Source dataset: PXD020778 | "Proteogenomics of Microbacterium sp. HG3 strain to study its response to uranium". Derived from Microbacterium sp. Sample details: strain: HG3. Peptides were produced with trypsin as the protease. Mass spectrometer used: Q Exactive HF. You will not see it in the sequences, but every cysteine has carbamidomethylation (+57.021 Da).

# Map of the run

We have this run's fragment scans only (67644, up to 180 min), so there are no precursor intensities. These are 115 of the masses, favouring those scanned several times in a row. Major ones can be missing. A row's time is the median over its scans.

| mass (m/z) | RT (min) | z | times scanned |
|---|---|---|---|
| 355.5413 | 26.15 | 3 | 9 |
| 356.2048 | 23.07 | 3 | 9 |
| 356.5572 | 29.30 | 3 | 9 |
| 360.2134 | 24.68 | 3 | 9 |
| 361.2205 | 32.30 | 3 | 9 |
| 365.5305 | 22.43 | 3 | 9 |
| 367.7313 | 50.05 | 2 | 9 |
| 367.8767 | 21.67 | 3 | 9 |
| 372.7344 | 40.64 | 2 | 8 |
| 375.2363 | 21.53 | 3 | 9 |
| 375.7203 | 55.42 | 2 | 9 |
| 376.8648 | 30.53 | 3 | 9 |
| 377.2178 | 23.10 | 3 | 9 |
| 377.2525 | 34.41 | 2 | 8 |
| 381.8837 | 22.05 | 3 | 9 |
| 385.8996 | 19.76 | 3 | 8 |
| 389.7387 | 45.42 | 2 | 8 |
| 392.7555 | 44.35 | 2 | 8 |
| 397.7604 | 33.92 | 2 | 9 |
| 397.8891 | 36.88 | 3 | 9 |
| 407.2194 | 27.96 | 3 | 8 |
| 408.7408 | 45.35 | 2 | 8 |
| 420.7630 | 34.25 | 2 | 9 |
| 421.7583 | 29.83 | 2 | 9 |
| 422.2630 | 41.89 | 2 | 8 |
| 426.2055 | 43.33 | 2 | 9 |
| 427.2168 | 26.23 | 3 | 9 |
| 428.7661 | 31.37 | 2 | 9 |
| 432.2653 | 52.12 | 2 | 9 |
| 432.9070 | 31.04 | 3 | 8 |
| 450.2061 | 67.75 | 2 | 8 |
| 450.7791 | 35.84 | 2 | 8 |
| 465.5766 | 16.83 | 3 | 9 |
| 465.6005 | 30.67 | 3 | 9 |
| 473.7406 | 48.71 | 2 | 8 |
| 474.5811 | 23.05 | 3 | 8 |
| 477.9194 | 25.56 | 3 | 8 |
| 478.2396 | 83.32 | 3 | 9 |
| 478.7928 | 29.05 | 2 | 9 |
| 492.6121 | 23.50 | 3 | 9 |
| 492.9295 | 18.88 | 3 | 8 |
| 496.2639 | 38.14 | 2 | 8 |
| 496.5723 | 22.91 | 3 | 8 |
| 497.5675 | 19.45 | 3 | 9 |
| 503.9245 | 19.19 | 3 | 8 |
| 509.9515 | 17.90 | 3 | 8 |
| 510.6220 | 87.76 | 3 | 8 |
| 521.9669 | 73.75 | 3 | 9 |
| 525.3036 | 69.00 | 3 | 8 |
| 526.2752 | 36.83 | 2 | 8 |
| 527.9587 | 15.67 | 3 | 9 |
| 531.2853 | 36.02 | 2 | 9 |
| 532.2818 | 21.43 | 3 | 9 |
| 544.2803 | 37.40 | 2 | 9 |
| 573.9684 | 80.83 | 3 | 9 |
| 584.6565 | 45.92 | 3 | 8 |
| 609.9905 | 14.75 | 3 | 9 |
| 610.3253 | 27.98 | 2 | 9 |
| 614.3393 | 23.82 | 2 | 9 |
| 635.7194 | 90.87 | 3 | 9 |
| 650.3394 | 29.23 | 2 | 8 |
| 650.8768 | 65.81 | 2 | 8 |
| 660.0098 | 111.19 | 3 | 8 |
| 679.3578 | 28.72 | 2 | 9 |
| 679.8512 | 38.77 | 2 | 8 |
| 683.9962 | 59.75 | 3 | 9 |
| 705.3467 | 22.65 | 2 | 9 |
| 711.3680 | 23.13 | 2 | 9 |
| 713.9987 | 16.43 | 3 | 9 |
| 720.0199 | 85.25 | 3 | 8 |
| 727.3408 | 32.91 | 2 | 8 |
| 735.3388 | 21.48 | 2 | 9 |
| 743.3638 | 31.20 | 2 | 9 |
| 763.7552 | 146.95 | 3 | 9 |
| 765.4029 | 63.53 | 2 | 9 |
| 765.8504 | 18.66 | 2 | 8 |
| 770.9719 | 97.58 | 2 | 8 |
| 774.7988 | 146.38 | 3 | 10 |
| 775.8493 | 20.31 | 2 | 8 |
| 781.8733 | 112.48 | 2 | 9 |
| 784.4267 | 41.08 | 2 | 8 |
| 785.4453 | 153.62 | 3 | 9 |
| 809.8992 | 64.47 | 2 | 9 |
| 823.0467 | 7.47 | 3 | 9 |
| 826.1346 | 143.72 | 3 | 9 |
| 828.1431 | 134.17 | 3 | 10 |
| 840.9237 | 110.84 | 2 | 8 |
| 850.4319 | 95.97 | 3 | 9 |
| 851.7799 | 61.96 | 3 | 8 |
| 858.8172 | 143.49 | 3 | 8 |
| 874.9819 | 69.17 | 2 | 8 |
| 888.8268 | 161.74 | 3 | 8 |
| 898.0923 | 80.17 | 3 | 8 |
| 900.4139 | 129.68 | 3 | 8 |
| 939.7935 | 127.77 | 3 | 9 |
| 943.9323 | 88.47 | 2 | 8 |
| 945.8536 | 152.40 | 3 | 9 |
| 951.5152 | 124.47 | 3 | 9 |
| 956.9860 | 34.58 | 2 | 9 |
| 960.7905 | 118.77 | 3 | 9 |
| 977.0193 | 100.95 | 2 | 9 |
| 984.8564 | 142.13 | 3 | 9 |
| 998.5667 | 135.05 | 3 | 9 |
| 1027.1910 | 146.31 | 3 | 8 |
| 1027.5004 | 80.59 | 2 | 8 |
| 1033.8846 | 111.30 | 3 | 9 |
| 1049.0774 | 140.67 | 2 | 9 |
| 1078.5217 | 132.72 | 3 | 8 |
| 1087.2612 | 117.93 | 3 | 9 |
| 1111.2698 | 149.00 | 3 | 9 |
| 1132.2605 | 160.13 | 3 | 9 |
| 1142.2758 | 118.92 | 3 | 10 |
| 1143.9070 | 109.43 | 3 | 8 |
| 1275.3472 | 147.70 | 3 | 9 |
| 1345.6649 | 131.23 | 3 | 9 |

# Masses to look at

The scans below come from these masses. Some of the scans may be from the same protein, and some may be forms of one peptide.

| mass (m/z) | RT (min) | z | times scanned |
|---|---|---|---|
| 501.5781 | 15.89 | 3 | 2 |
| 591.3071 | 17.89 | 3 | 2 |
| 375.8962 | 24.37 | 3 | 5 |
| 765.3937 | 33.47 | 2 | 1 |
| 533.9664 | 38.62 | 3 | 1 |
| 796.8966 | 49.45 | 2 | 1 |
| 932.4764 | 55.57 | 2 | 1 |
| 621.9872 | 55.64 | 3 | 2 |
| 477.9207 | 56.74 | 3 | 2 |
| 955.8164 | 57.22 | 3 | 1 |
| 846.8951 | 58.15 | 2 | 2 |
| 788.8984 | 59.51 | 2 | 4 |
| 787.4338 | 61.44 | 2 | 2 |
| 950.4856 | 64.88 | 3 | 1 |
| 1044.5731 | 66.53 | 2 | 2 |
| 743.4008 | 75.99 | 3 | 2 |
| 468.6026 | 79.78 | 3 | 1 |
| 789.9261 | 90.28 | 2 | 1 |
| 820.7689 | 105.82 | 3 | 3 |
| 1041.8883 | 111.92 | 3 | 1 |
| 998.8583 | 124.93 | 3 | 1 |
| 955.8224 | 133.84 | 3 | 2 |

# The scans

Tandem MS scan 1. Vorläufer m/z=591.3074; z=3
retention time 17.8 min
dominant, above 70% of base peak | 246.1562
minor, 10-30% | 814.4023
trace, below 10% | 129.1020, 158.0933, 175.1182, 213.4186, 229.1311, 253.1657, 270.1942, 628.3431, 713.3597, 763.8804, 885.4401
Sequence: LRASAEADAIRAEGDAR
Confidence: 90%
Protein: SPFH domain-containing protein (PWF71_03425, A0AAJ5VCI7, Microbacterium maritypicum)
Explained peaks:
  175.1182 y1+
  246.1562 y2+
  270.1942 b2+
  628.3431 b6+
  814.4023 b8+
  885.4401 b9+
  763.8804 b15++
  158.0933 y1-NH3+
  229.1311 y2-NH3+
  253.1657 b2-NH3+

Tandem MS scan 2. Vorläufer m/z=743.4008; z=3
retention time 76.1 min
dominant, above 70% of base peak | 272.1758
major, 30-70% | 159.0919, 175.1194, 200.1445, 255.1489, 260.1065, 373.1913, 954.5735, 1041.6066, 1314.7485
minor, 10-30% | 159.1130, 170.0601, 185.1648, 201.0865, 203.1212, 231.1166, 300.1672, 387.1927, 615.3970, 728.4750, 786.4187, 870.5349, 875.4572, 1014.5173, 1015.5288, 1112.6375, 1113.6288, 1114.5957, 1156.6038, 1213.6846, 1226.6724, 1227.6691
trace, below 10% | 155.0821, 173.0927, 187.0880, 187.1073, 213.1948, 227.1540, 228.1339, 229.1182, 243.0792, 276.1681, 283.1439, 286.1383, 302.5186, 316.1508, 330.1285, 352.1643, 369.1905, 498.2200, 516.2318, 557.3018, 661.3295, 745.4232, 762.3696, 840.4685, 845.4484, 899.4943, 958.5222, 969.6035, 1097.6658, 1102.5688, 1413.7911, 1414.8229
Sequence: WLSVEAEVTTASPEIAQLKR
Confidence: 99%
Explained peaks:
  175.1194 y1+
  615.3970 y5+
  728.4750 y6+
  954.5735 y8+
  1041.6066 y9+
  1112.6375 y10+
  1213.6846 y11+
  1314.7485 y12+
  1413.7911 y13+
  300.1672 b2+
  1015.5288 b9+
  369.1905 b3-H2O+
  272.1758 a2+
  1114.5957 parent++
  155.0821 internal TA-H2O
  159.1130 internal SV-CO
  173.0927 internal TA
  187.1073 internal SV
  201.0865 internal EA
  229.1182 internal VE
  316.1508 internal SVE
  330.1285 internal EAE
  159.0919 immonium W
Looks chimeric with: MQLVDITQGPLDR [z=2] - b2+ 260.1065, b3+ 373.1913, y5+ 557.3018, y8+ 899.4943, y9+ 1014.5173, y11+ 1226.6724

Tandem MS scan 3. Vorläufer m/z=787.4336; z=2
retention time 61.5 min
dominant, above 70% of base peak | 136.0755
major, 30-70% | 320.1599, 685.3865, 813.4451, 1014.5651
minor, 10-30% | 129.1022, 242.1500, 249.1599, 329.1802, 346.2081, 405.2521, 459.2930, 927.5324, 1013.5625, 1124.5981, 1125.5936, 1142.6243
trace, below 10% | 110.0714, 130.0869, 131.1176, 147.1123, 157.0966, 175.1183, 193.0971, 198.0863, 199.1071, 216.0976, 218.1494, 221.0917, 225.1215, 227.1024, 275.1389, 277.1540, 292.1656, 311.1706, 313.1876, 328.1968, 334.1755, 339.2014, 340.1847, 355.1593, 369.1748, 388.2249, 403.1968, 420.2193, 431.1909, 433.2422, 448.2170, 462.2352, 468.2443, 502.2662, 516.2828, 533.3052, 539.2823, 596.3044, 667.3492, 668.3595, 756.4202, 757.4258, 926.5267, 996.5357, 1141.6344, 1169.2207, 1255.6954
Sequence: VGYIQSLGAPEIQAK
Confidence: 99%
Protein: SPFH domain-containing protein (PWF71_03425, A0AAJ5VCI7, Microbacterium maritypicum)
Explained peaks:
  147.1123 y1+
  218.1494 y2+
  346.2081 y3+
  459.2930 y4+
  685.3865 y6+
  756.4202 y7+
  813.4451 y8+
  926.5267 y9+
  1013.5625 y10+
  157.0966 b2+
  320.1599 b3+
  433.2422 b4+
  130.0869 y1-NH3+
  328.1968 y3-H2O+
  329.1802 y3-NH3+
  668.3595 y6-NH3+
  996.5357 y10-NH3+
  1124.5981 y11-NH3+
  129.1022 a2+
  292.1656 a3+
  405.2521 a4+
  193.0971 internal GY-CO
  198.0863 internal QS-H2O
  199.1071 internal PE-CO
  216.0976 internal QS
  221.0917 internal GY
  227.1024 internal PE
  242.1500 internal IQ
  249.1599 internal YI-CO
  277.1540 internal YI
  313.1876 internal IQA
  334.1755 internal GYI
  339.2014 internal LGAP
  340.1847 internal PEI
  355.1593 internal GAPE
  462.2352 internal GYIQ
  468.2443 internal PEIQ
  539.2823 internal PEIQA
  136.0755 immonium Y

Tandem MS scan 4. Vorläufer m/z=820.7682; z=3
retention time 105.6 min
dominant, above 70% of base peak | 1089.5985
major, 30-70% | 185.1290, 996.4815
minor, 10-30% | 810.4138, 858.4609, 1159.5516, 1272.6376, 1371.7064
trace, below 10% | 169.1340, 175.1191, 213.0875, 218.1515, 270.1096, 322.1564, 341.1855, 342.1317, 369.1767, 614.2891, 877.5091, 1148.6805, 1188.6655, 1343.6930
Sequence: VRDDQPVWYLVPDGVVQYIAK
Confidence: 90%
Protein: Probable nicotinate-nucleotide adenylyltransferase (nadD, A0A4Y4B385, Microbacterium maritypicum)
Explained peaks:
  218.1515 y2+
  877.5091 y8+
  1089.5985 y10+
  1188.6655 y11+
  614.2891 b5+
  810.4138 b7+
  996.4815 b8+
  1159.5516 b9+
  1272.6376 b10+
  1371.7064 b11+
  185.1290 internal IA
  213.0875 internal PD
  270.1096 internal PDG
  369.1767 internal VPDG

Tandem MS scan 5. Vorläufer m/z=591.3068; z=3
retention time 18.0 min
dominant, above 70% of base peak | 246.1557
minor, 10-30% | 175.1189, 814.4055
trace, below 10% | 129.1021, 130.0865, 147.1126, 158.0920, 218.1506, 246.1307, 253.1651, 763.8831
The same precursor as scan 1 and at about the same time. The peaks in common include that scan's b8+, b15++, y1+ and y2+.
Sequence: LRASAEADAIRAEGDAR
Confidence: 60%
Competing matches: anything else (confidence 40%)
Protein: SPFH domain-containing protein (PWF71_03425, A0AAJ5VCI7, Microbacterium maritypicum), if the peptide is right
Explained peaks:
  175.1189 y1+
  246.1557 y2+
  814.4055 b8+
  763.8831 b15++
  158.0920 y1-NH3+
  253.1651 b2-NH3+

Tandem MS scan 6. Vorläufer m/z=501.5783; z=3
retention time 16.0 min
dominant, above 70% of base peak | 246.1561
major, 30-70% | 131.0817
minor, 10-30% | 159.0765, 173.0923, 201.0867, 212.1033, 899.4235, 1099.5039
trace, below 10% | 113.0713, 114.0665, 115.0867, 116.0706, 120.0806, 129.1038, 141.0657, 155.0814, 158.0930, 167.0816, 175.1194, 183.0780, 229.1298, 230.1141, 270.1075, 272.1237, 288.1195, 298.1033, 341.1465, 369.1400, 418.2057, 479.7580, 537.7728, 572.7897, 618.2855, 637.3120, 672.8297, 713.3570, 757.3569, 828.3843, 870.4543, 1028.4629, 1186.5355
Sequence: ASAEADAIRAEGDAR
Confidence: 99%
Protein: SPFH domain-containing protein (PWF71_03425, A0AAJ5VCI7, Microbacterium maritypicum)
Explained peaks:
  175.1194 y1+
  246.1561 y2+
  418.2057 y4+
  618.2855 y6+
  479.7580 y9++
  572.7897 y11++
  637.3120 y12++
  672.8297 y13++
  159.0765 b2+
  230.1141 b3+
  158.0930 y1-NH3+
  229.1298 y2-NH3+
  757.3569 y7-NH3+
  141.0657 b2-H2O+
  212.1033 b3-H2O+
  341.1465 b4-H2O+
  131.0817 a2+
  173.0923 internal AE-CO
  183.0780 internal AE-H2O
  201.0867 internal AE
  270.1075 internal SAE-H2O
  272.1237 internal AEA
  288.1195 internal SAE

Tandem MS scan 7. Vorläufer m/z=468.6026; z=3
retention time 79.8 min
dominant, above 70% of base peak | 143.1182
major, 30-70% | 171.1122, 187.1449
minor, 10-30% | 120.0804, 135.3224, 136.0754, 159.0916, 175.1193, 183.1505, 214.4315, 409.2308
Sequence: GIVATLSVVELM(+15.99)R
Confidence: 60%
Competing matches: anything else (confidence 40%)
Protein: SPFH domain-containing protein (PWF71_03425, A0AAJ5VCI7, Microbacterium maritypicum), if the peptide is right
Explained peaks:
  175.1193 y1+
  171.1122 b2+
  143.1182 a2+

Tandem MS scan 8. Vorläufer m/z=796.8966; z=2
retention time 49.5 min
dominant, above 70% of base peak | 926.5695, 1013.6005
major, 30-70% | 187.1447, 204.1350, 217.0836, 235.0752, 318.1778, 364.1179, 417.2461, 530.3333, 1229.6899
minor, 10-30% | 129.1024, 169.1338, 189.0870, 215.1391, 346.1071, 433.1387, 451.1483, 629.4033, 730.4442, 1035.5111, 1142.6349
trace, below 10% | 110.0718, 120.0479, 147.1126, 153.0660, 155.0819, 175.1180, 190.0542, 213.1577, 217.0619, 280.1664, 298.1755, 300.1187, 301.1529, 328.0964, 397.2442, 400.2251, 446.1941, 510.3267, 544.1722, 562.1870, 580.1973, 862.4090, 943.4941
Sequence: SEM(+15.99)SESPVTVIVNGK
Confidence: 99%
Protein: SPFH domain-containing protein (PWF71_03425, A0AAJ5VCI7, Microbacterium maritypicum)
Explained peaks:
  147.1126 y1+
  204.1350 y2+
  318.1778 y3+
  417.2461 y4+
  530.3333 y5+
  629.4033 y6+
  730.4442 y7+
  926.5695 y9+
  1013.6005 y10+
  1142.6349 y11+
  1229.6899 y12+
  217.0836 b2+
  364.1179 b3+
  451.1483 b4+
  580.1973 b5+
  129.1024 y1-H2O+
  301.1529 y3-NH3+
  400.2251 y4-NH3+
  300.1187 b3-CH4SO+
  346.1071 b3-H2O+
  433.1387 b4-H2O+
  562.1870 b5-H2O+
  189.0870 a2+
  235.0752 internal M(+15.99)S
  280.1664 internal PVT-H2O
  298.1755 internal PVT
  397.2442 internal PVTV
  510.3267 internal PVTVI

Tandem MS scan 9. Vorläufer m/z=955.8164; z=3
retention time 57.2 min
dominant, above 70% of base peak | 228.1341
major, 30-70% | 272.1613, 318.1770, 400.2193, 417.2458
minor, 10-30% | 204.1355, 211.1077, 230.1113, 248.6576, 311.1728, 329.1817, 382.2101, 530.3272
Sequence: VQTAVLSADGSSRSEM(+15.99)SESPVTVIVNGK with an M+1 precursor
Confidence: 90%
Protein: SPFH domain-containing protein (PWF71_03425, A0AAJ5VCI7, Microbacterium maritypicum)
Explained peaks:
  204.1355 y2+
  318.1770 y3+
  417.2458 y4+
  530.3272 y5+
  228.1341 b2+
  329.1817 b3+
  400.2193 b4+
  211.1077 b2-NH3+
  311.1728 b3-H2O+
  382.2101 b4-H2O+
  230.1113 internal QT
  272.1613 internal TAV

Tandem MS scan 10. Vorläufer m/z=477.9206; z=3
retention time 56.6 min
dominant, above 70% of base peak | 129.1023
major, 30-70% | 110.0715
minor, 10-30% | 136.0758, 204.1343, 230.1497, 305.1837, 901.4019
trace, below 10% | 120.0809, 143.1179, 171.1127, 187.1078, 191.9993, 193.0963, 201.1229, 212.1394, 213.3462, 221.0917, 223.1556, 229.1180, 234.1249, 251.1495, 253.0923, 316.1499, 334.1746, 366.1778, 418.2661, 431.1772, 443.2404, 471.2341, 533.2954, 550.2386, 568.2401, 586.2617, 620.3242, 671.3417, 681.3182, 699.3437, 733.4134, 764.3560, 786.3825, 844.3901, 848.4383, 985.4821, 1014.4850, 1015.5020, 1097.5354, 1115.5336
Sequence: IGYLHDISDITKG
Confidence: 99%
Protein: Uncharacterized protein (MLI01_10680, A0A4Y4B8G5, Microbacterium maritypicum)
Explained peaks:
  204.1343 y2+
  305.1837 y3+
  418.2661 y4+
  533.2954 y5+
  620.3242 y6+
  733.4134 y7+
  848.4383 y8+
  985.4821 y9+
  171.1127 b2+
  334.1746 b3+
  699.3437 b6+
  1014.4850 b9+
  187.1078 y2-NH3+
  201.1229 y4-NH3++
  143.1179 a2+
  193.0963 internal GY-CO
  212.1394 internal TK-H2O
  221.0917 internal GY
  223.1556 internal LH-CO
  229.1180 internal DI
  230.1497 internal TK
  251.1495 internal LH
  253.0923 internal HD
  316.1499 internal DIS
  366.1778 internal LHD
  431.1772 internal DISD
  471.2341 internal GYLH
  110.0715 immonium H
  136.0758 immonium Y

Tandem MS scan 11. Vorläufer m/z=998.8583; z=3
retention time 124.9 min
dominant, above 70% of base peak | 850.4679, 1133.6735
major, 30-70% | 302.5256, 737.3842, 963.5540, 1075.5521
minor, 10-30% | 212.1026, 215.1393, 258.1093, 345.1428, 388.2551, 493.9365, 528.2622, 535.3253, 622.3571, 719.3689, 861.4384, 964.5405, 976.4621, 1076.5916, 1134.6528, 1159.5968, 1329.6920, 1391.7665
Sequence: KFSDQIAADVSQELAEQGLILDSFQIK with an M+1 precursor
Confidence: 90%
Protein: SPFH domain-containing protein (PWF71_03425, A0AAJ5VCI7, Microbacterium maritypicum)
Explained peaks:
  388.2551 y3+
  535.3253 y4+
  622.3571 y5+
  737.3842 y6+
  850.4679 y7+
  963.5540 y8+
  1133.6735 y10+
  719.3689 b6+
  861.4384 b8+
  976.4621 b9+
  1075.5521 b10+
  258.1093 internal QE
  345.1428 internal SQE

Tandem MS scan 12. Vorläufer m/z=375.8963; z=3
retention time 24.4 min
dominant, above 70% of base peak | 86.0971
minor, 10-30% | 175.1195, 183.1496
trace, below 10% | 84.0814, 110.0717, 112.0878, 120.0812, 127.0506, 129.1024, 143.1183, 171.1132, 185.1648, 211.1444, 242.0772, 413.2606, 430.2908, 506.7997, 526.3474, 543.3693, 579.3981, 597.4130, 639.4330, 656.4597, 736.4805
Sequence: IGSDPILVRR
Confidence: 99%
Protein: SPFH domain-containing protein (PWF71_03425, A0AAJ5VCI7, Microbacterium maritypicum)
Explained peaks:
  175.1195 y1+
  430.2908 y3+
  543.3693 y4+
  656.4597 y5+
  506.7997 y9++
  171.1132 b2+
  413.2606 y3-NH3+
  526.3474 y4-NH3+
  639.4330 y5-NH3+
  736.4805 y6-NH3+
  143.1183 a2+
  183.1496 internal PI-CO
  211.1444 internal PI
  579.3981 internal PILVR
  86.0971 immonium L/I
  112.0878 immonium R-NH3

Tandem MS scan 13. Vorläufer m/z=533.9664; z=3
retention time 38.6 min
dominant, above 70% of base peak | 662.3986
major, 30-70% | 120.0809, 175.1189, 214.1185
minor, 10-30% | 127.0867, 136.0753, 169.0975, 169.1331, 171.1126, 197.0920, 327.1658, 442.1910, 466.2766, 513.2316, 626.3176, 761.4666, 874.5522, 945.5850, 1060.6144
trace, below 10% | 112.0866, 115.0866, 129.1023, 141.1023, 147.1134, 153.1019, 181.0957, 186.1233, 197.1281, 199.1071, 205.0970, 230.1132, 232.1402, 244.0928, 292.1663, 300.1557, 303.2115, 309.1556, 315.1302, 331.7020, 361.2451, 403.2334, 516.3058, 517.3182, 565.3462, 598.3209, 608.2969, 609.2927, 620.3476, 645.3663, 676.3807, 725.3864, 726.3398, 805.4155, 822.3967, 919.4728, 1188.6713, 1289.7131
Sequence: VNPTQDALVPVYKR
Confidence: 99%
Protein: Aldehyde dehydrogenase family protein (PWF71_02955, A0AAJ5VCD5, Microbacterium maritypicum)
Explained peaks:
  175.1189 y1+
  303.2115 y2+
  466.2766 y3+
  565.3462 y4+
  662.3986 y5+
  331.7020 y5++
  761.4666 y6+
  874.5522 y7+
  945.5850 y8+
  1060.6144 y9+
  1188.6713 y10+
  1289.7131 y11+
  645.3663 y11++
  214.1185 b2+
  726.3398 b7+
  197.0920 b2-NH3+
  822.3967 b8-NH3+
  186.1233 a2+
  169.1331 internal VP-CO
  171.1126 internal PT-CO
  181.0957 internal PT-H2O
  197.1281 internal VP
  199.1071 internal PT
  230.1132 internal TQ
  244.0928 internal QD
  292.1663 internal YK
  300.1557 internal DAL
  309.1556 internal PTQ-H2O
  315.1302 internal QDA
  327.1658 internal PTQ
  442.1910 internal PTQD
  513.2316 internal PTQDA
  626.3176 internal PTQDAL
  112.0866 immonium R-NH3
  136.0753 immonium Y

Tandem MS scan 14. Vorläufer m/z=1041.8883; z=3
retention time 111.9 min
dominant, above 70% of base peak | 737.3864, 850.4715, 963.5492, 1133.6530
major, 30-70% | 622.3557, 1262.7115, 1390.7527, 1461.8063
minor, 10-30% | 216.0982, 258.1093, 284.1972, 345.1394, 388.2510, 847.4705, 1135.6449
Sequence: KKFSDQIAADVSQELAEQGLILDSFQIK with an M+2 precursor
Confidence: 85%
Competing matches: anything else (confidence 15%)
Protein: SPFH domain-containing protein (PWF71_03425, A0AAJ5VCI7, Microbacterium maritypicum)
Explained peaks:
  388.2510 y3+
  622.3557 y5+
  737.3864 y6+
  850.4715 y7+
  963.5492 y8+
  1133.6530 y10+
  1390.7527 y12+
  1461.8063 y13+
  847.4705 b7+
  216.0982 internal SQ
  258.1093 internal QE
  284.1972 internal GLI
  345.1394 internal SQE

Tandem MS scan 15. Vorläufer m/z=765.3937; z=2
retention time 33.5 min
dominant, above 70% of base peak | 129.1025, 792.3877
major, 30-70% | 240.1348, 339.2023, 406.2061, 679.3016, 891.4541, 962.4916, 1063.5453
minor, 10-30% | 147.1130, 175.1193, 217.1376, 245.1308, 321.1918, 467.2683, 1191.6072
Sequence: (-17.03)-QKVQTAVLSADGSSR
Confidence: 90%
Protein: SPFH domain-containing protein (PWF71_03425, A0AAJ5VCI7, Microbacterium maritypicum)
Explained peaks:
  175.1193 y1+
  406.2061 y4+
  679.3016 y7+
  792.3877 y8+
  891.4541 y9+
  962.4916 y10+
  1063.5453 y11+
  1191.6072 y12+
  240.1348 b2+
  339.2023 b3+
  467.2683 b4+
  321.1918 b3-H2O+

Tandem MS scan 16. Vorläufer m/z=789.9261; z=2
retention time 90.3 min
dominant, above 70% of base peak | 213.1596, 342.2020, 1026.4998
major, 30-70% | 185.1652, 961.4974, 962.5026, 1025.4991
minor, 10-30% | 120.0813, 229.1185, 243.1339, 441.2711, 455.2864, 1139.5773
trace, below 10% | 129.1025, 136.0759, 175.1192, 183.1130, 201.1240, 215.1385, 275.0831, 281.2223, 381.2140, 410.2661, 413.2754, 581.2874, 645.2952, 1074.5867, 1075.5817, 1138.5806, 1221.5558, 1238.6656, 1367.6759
Sequence: VLEVLPSIM(+15.99)AEFSK
Confidence: 90%
Protein: SPFH domain-containing protein (PWF71_03425, A0AAJ5VCI7, Microbacterium maritypicum)
Explained peaks:
  381.2140 y3+
  581.2874 y5+
  1025.4991 y9+
  1138.5806 y10+
  213.1596 b2+
  342.2020 b3+
  441.2711 b4+
  129.1025 y1-H2O+
  961.4974 y9-CH4SO+
  1074.5867 y10-CH4SO+
  185.1652 a2+
  413.2754 a4+
  183.1130 internal SI-H2O
  201.1240 internal SI
  215.1385 internal LE-CO
  229.1185 internal EV
  243.1339 internal LE
  455.2864 internal LEVL
  645.2952 internal PSIM(+15.99)AE
  120.0813 immonium F
  1075.5817 y10-CH4SO+ isotope

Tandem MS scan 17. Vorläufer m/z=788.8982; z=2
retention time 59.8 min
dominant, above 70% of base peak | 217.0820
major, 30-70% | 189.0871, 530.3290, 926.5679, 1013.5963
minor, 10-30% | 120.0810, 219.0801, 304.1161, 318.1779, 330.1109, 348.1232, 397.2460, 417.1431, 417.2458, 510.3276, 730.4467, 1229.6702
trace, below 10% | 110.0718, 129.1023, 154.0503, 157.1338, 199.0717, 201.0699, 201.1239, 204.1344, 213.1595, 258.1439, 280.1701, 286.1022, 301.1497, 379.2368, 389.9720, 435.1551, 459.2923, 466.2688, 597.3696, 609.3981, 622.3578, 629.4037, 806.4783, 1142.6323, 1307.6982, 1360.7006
Relative to scan 8, the neutral mass is about 16.00 Da lighter. Shared peaks include scan 8's y4+, y5+, y6+, y7+, y9+, y10+, y11+ and y12+. Moved by the same mass: scan 8's b3+ to 348.1232, b4+ to 435.1551.
Sequence: SEMSESPVTVIVNGK
Confidence: 99%
Protein: SPFH domain-containing protein (PWF71_03425, A0AAJ5VCI7, Microbacterium maritypicum)
Explained peaks:
  204.1344 y2+
  318.1779 y3+
  417.2458 y4+
  530.3290 y5+
  629.4037 y6+
  730.4467 y7+
  926.5679 y9+
  1013.5963 y10+
  1142.6323 y11+
  1229.6702 y12+
  1360.7006 y13+
  217.0820 b2+
  348.1232 b3+
  435.1551 b4+
  129.1023 y1-H2O+
  301.1497 y3-NH3+
  199.0717 b2-H2O+
  330.1109 b3-H2O+
  417.1431 b4-H2O+
  189.0871 a2+
  201.0699 internal MS-H2O
  201.1239 internal VT
  213.1595 internal VI
  219.0801 internal MS
  286.1022 internal SES-H2O
  304.1161 internal SES
  397.2460 internal PVTV
  510.3276 internal PVTVI
  609.3981 internal PVTVIV

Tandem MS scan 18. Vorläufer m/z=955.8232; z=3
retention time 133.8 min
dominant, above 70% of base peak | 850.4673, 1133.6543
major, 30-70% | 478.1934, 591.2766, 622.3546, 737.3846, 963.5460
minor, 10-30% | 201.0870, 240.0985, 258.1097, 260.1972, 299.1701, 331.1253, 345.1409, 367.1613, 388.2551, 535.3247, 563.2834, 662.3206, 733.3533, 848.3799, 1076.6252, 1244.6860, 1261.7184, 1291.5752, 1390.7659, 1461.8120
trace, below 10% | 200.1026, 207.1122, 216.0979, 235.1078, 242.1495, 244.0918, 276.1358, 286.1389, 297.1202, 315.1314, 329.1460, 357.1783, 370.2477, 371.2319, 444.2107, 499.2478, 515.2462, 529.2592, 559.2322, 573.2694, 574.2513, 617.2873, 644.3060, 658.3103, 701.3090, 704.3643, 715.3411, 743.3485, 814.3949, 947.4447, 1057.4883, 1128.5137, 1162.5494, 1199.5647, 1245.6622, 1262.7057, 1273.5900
Sequence: FSDQIAADVSQELAEQGLILDSFQIK
Confidence: 99%
Protein: SPFH domain-containing protein (PWF71_03425, A0AAJ5VCI7, Microbacterium maritypicum)
Explained peaks:
  260.1972 y2+
  388.2551 y3+
  535.3247 y4+
  622.3546 y5+
  737.3846 y6+
  850.4673 y7+
  963.5460 y8+
  1076.6252 y9+
  1133.6543 y10+
  1261.7184 y11+
  1390.7659 y12+
  1461.8120 y13+
  235.1078 b2+
  478.1934 b4+
  591.2766 b5+
  662.3206 b6+
  733.3533 b7+
  848.3799 b8+
  947.4447 b9+
  1162.5494 b11+
  1291.5752 b12+
  370.2477 y3-H2O+
  371.2319 y3-NH3+
  1244.6860 y11-NH3+
  573.2694 b5-H2O+
  574.2513 b5-NH3+
  644.3060 b6-H2O+
  715.3411 b7-H2O+
  207.1122 a2+
  563.2834 a5+
  201.0870 internal AE
  216.0979 internal SQ
  240.0985 internal QE-H2O
  242.1495 internal QI
  244.0918 internal DQ
  258.1097 internal QE
  276.1358 internal FQ
  286.1389 internal ADV
  297.1202 internal EQG-H2O
  299.1701 internal QGL
  315.1314 internal EQG
  329.1460 internal AEQ
  331.1253 internal SDQ
  345.1409 internal SQE
  357.1783 internal DQI
  444.2107 internal SDQI

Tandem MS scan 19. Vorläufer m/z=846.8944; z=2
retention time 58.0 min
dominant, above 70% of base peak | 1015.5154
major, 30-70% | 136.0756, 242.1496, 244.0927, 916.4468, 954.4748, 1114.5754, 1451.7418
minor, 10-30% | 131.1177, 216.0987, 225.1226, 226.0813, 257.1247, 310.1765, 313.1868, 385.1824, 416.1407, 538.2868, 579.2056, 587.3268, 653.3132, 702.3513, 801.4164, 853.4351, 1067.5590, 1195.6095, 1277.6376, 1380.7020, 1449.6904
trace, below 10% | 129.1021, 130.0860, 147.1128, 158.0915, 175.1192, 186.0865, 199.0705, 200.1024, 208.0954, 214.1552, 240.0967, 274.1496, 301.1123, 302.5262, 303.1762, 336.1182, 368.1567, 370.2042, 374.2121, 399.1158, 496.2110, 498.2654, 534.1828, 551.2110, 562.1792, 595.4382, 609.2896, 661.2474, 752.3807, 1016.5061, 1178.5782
Sequence: NEGDYVVDVDNVAGAR
Confidence: 99%
Explained peaks:
  175.1192 y1+
  303.1762 y3+
  374.2121 y4+
  587.3268 y6+
  702.3513 y7+
  801.4164 y8+
  916.4468 y9+
  1015.5154 y10+
  1114.5754 y11+
  1277.6376 y12+
  1449.6904 y14+
  244.0927 b2+
  301.1123 b3+
  416.1407 b4+
  579.2056 b5+
  158.0915 y1-NH3+
  226.0813 b2-H2O+
  399.1158 b4-NH3+
  562.1792 b5-NH3+
  661.2474 b6-NH3+
  216.0987 a2+
  551.2110 a5+
  200.1024 internal AGA
  336.1182 internal GDY
  136.0756 immonium Y
Looks chimeric with: IQAGQQITTVDDLYK [z=2] - y1+ 147.1128, b2+ 242.1496, y2+ 310.1765, b3+ 313.1868, b5+ 498.2654, y4+ 538.2868, y5+ 653.3132, y6+ 752.3807, y8+ 954.4748, y9+ 1067.5590, y10+ 1195.6095, y12+ 1380.7020, y13+ 1451.7418

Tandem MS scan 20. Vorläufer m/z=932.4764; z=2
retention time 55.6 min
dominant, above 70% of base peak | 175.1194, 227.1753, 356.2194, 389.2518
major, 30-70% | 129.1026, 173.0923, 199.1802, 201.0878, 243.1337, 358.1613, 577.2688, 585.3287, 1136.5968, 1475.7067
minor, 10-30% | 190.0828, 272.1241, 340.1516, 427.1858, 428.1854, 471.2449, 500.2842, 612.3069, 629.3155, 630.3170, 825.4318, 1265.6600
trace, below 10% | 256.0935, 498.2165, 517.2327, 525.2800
Sequence: VDIDREGPTYTIDTLR
Confidence: 90%
Protein: Probable nicotinate-nucleotide adenylyltransferase (nadD, A0A4Y4B385, Microbacterium maritypicum)
Explained peaks:
  175.1194 y1+
  389.2518 y3+
  1136.5968 y10+
  825.4318 y14++
  1475.7067 b13+

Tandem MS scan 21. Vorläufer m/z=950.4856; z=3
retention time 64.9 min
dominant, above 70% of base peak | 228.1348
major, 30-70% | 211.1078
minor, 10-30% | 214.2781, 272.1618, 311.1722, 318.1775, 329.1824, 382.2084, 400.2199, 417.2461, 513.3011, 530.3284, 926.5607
Sequence: VQTAVLSADGSSRSEMSESPVTVIVNGK with an M+1 precursor
Confidence: 90%
Protein: SPFH domain-containing protein (PWF71_03425, A0AAJ5VCI7, Microbacterium maritypicum)
Explained peaks:
  318.1775 y3+
  417.2461 y4+
  530.3284 y5+
  926.5607 y9+
  228.1348 b2+
  329.1824 b3+
  400.2199 b4+
  513.3011 y5-NH3+
  211.1078 b2-NH3+
  311.1722 b3-H2O+
  382.2084 b4-H2O+
  272.1618 internal TAV

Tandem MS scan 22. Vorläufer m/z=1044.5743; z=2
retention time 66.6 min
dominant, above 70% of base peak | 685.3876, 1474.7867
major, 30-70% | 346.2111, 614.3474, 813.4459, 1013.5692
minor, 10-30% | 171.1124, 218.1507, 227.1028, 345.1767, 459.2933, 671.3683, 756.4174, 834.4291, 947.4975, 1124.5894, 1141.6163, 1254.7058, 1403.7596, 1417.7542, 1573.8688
Against scan 3, the neutral mass is about 514.28 Da heavier. Recurring here: that scan's y2+, y3+, y4+, y6+, y7+, y8+ and y10+. Moved by the same mass: that scan's b2+ to 671.3683 (b7+ here), b3+ to 834.4291 (b8+ here).
Sequence: GITDKVGYIQSLGAPEIQAK
Confidence: 99%
Protein: SPFH domain-containing protein (PWF71_03425, A0AAJ5VCI7, Microbacterium maritypicum)
Explained peaks:
  218.1507 y2+
  346.2111 y3+
  459.2933 y4+
  685.3876 y6+
  756.4174 y7+
  813.4459 y8+
  1013.5692 y10+
  1141.6163 y11+
  1254.7058 y12+
  1417.7542 y13+
  1474.7867 y14+
  1573.8688 y15+
  171.1124 b2+
  614.3474 b6+
  671.3683 b7+
  834.4291 b8+
  1403.7596 b14+
  1124.5894 y11-NH3+
  227.1028 internal PE
  345.1767 internal TDK

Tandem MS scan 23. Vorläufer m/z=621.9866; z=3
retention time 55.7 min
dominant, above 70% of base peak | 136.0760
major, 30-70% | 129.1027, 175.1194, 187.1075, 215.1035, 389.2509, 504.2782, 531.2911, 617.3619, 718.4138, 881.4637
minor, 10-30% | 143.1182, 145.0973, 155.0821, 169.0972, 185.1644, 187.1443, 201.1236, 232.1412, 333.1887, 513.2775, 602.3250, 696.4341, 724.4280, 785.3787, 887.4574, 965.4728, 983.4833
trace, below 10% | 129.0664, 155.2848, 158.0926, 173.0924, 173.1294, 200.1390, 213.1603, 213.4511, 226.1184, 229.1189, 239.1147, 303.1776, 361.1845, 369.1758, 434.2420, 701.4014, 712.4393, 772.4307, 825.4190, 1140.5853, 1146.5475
Same neutral mass as scan 20, in a different charge state and at about the same time. The peaks in common include that scan's y1+, y3+ and y14++.
Sequence: VDIDREGPTYTIDTLR
Confidence: 99%
Protein: Probable nicotinate-nucleotide adenylyltransferase (nadD, A0A4Y4B385, Microbacterium maritypicum)
Explained peaks:
  175.1194 y1+
  389.2509 y3+
  504.2782 y4+
  617.3619 y5+
  718.4138 y6+
  881.4637 y7+
  825.4190 y14++
  215.1035 b2+
  785.3787 b7+
  983.4833 b9+
  1146.5475 b10+
  158.0926 y1-NH3+
  531.2911 y9-H2O++
  965.4728 b9-H2O+
  187.1075 a2+
  155.0821 internal GP
  201.1236 internal DI-CO
  229.1189 internal DI
  136.0760 immonium Y

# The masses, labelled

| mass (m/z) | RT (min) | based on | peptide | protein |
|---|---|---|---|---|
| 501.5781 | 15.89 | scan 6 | ASAEADAIRAEGDAR | SPFH domain-containing protein (A0AAJ5VCI7) |
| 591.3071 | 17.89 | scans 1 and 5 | LRASAEADAIRAEGDAR | SPFH domain-containing protein (A0AAJ5VCI7) |
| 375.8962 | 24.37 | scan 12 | IGSDPILVRR | SPFH domain-containing protein (A0AAJ5VCI7) |
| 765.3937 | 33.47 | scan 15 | (-17.03)-QKVQTAVLSADGSSR | SPFH domain-containing protein (A0AAJ5VCI7) |
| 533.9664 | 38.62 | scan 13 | VNPTQDALVPVYKR | Aldehyde dehydrogenase family protein (A0AAJ5VCD5) |
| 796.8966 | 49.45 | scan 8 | SEM(+15.99)SESPVTVIVNGK | SPFH domain-containing protein (A0AAJ5VCI7) |
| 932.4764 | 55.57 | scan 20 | VDIDREGPTYTIDTLR | nadD |
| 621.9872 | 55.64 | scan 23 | VDIDREGPTYTIDTLR | nadD |
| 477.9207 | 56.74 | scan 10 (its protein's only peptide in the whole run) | IGYLHDISDITKG | Uncharacterized protein (A0A4Y4B8G5) (rests on one peptide) |
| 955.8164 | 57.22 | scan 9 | VQTAVLSADGSSRSEM(+15.99)SESPVTVIVNGK with an M+1 precursor | SPFH domain-containing protein (A0AAJ5VCI7) |
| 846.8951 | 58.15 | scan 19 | NEGDYVVDVDNVAGAR | - |
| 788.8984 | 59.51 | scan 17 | SEMSESPVTVIVNGK | SPFH domain-containing protein (A0AAJ5VCI7) |
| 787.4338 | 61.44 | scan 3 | VGYIQSLGAPEIQAK | SPFH domain-containing protein (A0AAJ5VCI7) |
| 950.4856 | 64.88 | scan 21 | VQTAVLSADGSSRSEMSESPVTVIVNGK with an M+1 precursor | SPFH domain-containing protein (A0AAJ5VCI7) |
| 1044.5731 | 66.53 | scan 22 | GITDKVGYIQSLGAPEIQAK | SPFH domain-containing protein (A0AAJ5VCI7) |
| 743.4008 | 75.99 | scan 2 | WLSVEAEVTTASPEIAQLKR | - |
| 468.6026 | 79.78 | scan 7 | GIVATLSVVELM(+15.99)R (uncertain) | SPFH domain-containing protein (A0AAJ5VCI7), if the peptide is right |
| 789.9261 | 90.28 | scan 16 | VLEVLPSIM(+15.99)AEFSK | SPFH domain-containing protein (A0AAJ5VCI7) |
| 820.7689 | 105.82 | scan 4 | VRDDQPVWYLVPDGVVQYIAK | nadD |
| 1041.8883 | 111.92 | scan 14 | KKFSDQIAADVSQELAEQGLILDSFQIK with an M+2 precursor | SPFH domain-containing protein (A0AAJ5VCI7) |
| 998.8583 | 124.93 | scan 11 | KFSDQIAADVSQELAEQGLILDSFQIK with an M+1 precursor | SPFH domain-containing protein (A0AAJ5VCI7) |
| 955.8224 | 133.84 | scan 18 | FSDQIAADVSQELAEQGLILDSFQIK | SPFH domain-containing protein (A0AAJ5VCI7) |

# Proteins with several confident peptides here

- Scans 1, 3, 6, 8, 9, 11, 12, 14, 15, 16, 17, 18, 21 and 22: 12 peptides of SPFH domain-containing protein (PWF71_03425, A0AAJ5VCI7, Microbacterium maritypicum). These scans cover residues 51-80, 124-133, 174-221, 389-405 and 428-441 of its 534 residues. Scans 5 and 7 may belong here too.
- Scans 4, 20 and 23: 2 peptides of Probable nicotinate-nucleotide adenylyltransferase (nadD, A0A4Y4B385, Microbacterium maritypicum). These scans cover residues 81-96 and 173-193 of its 201 residues.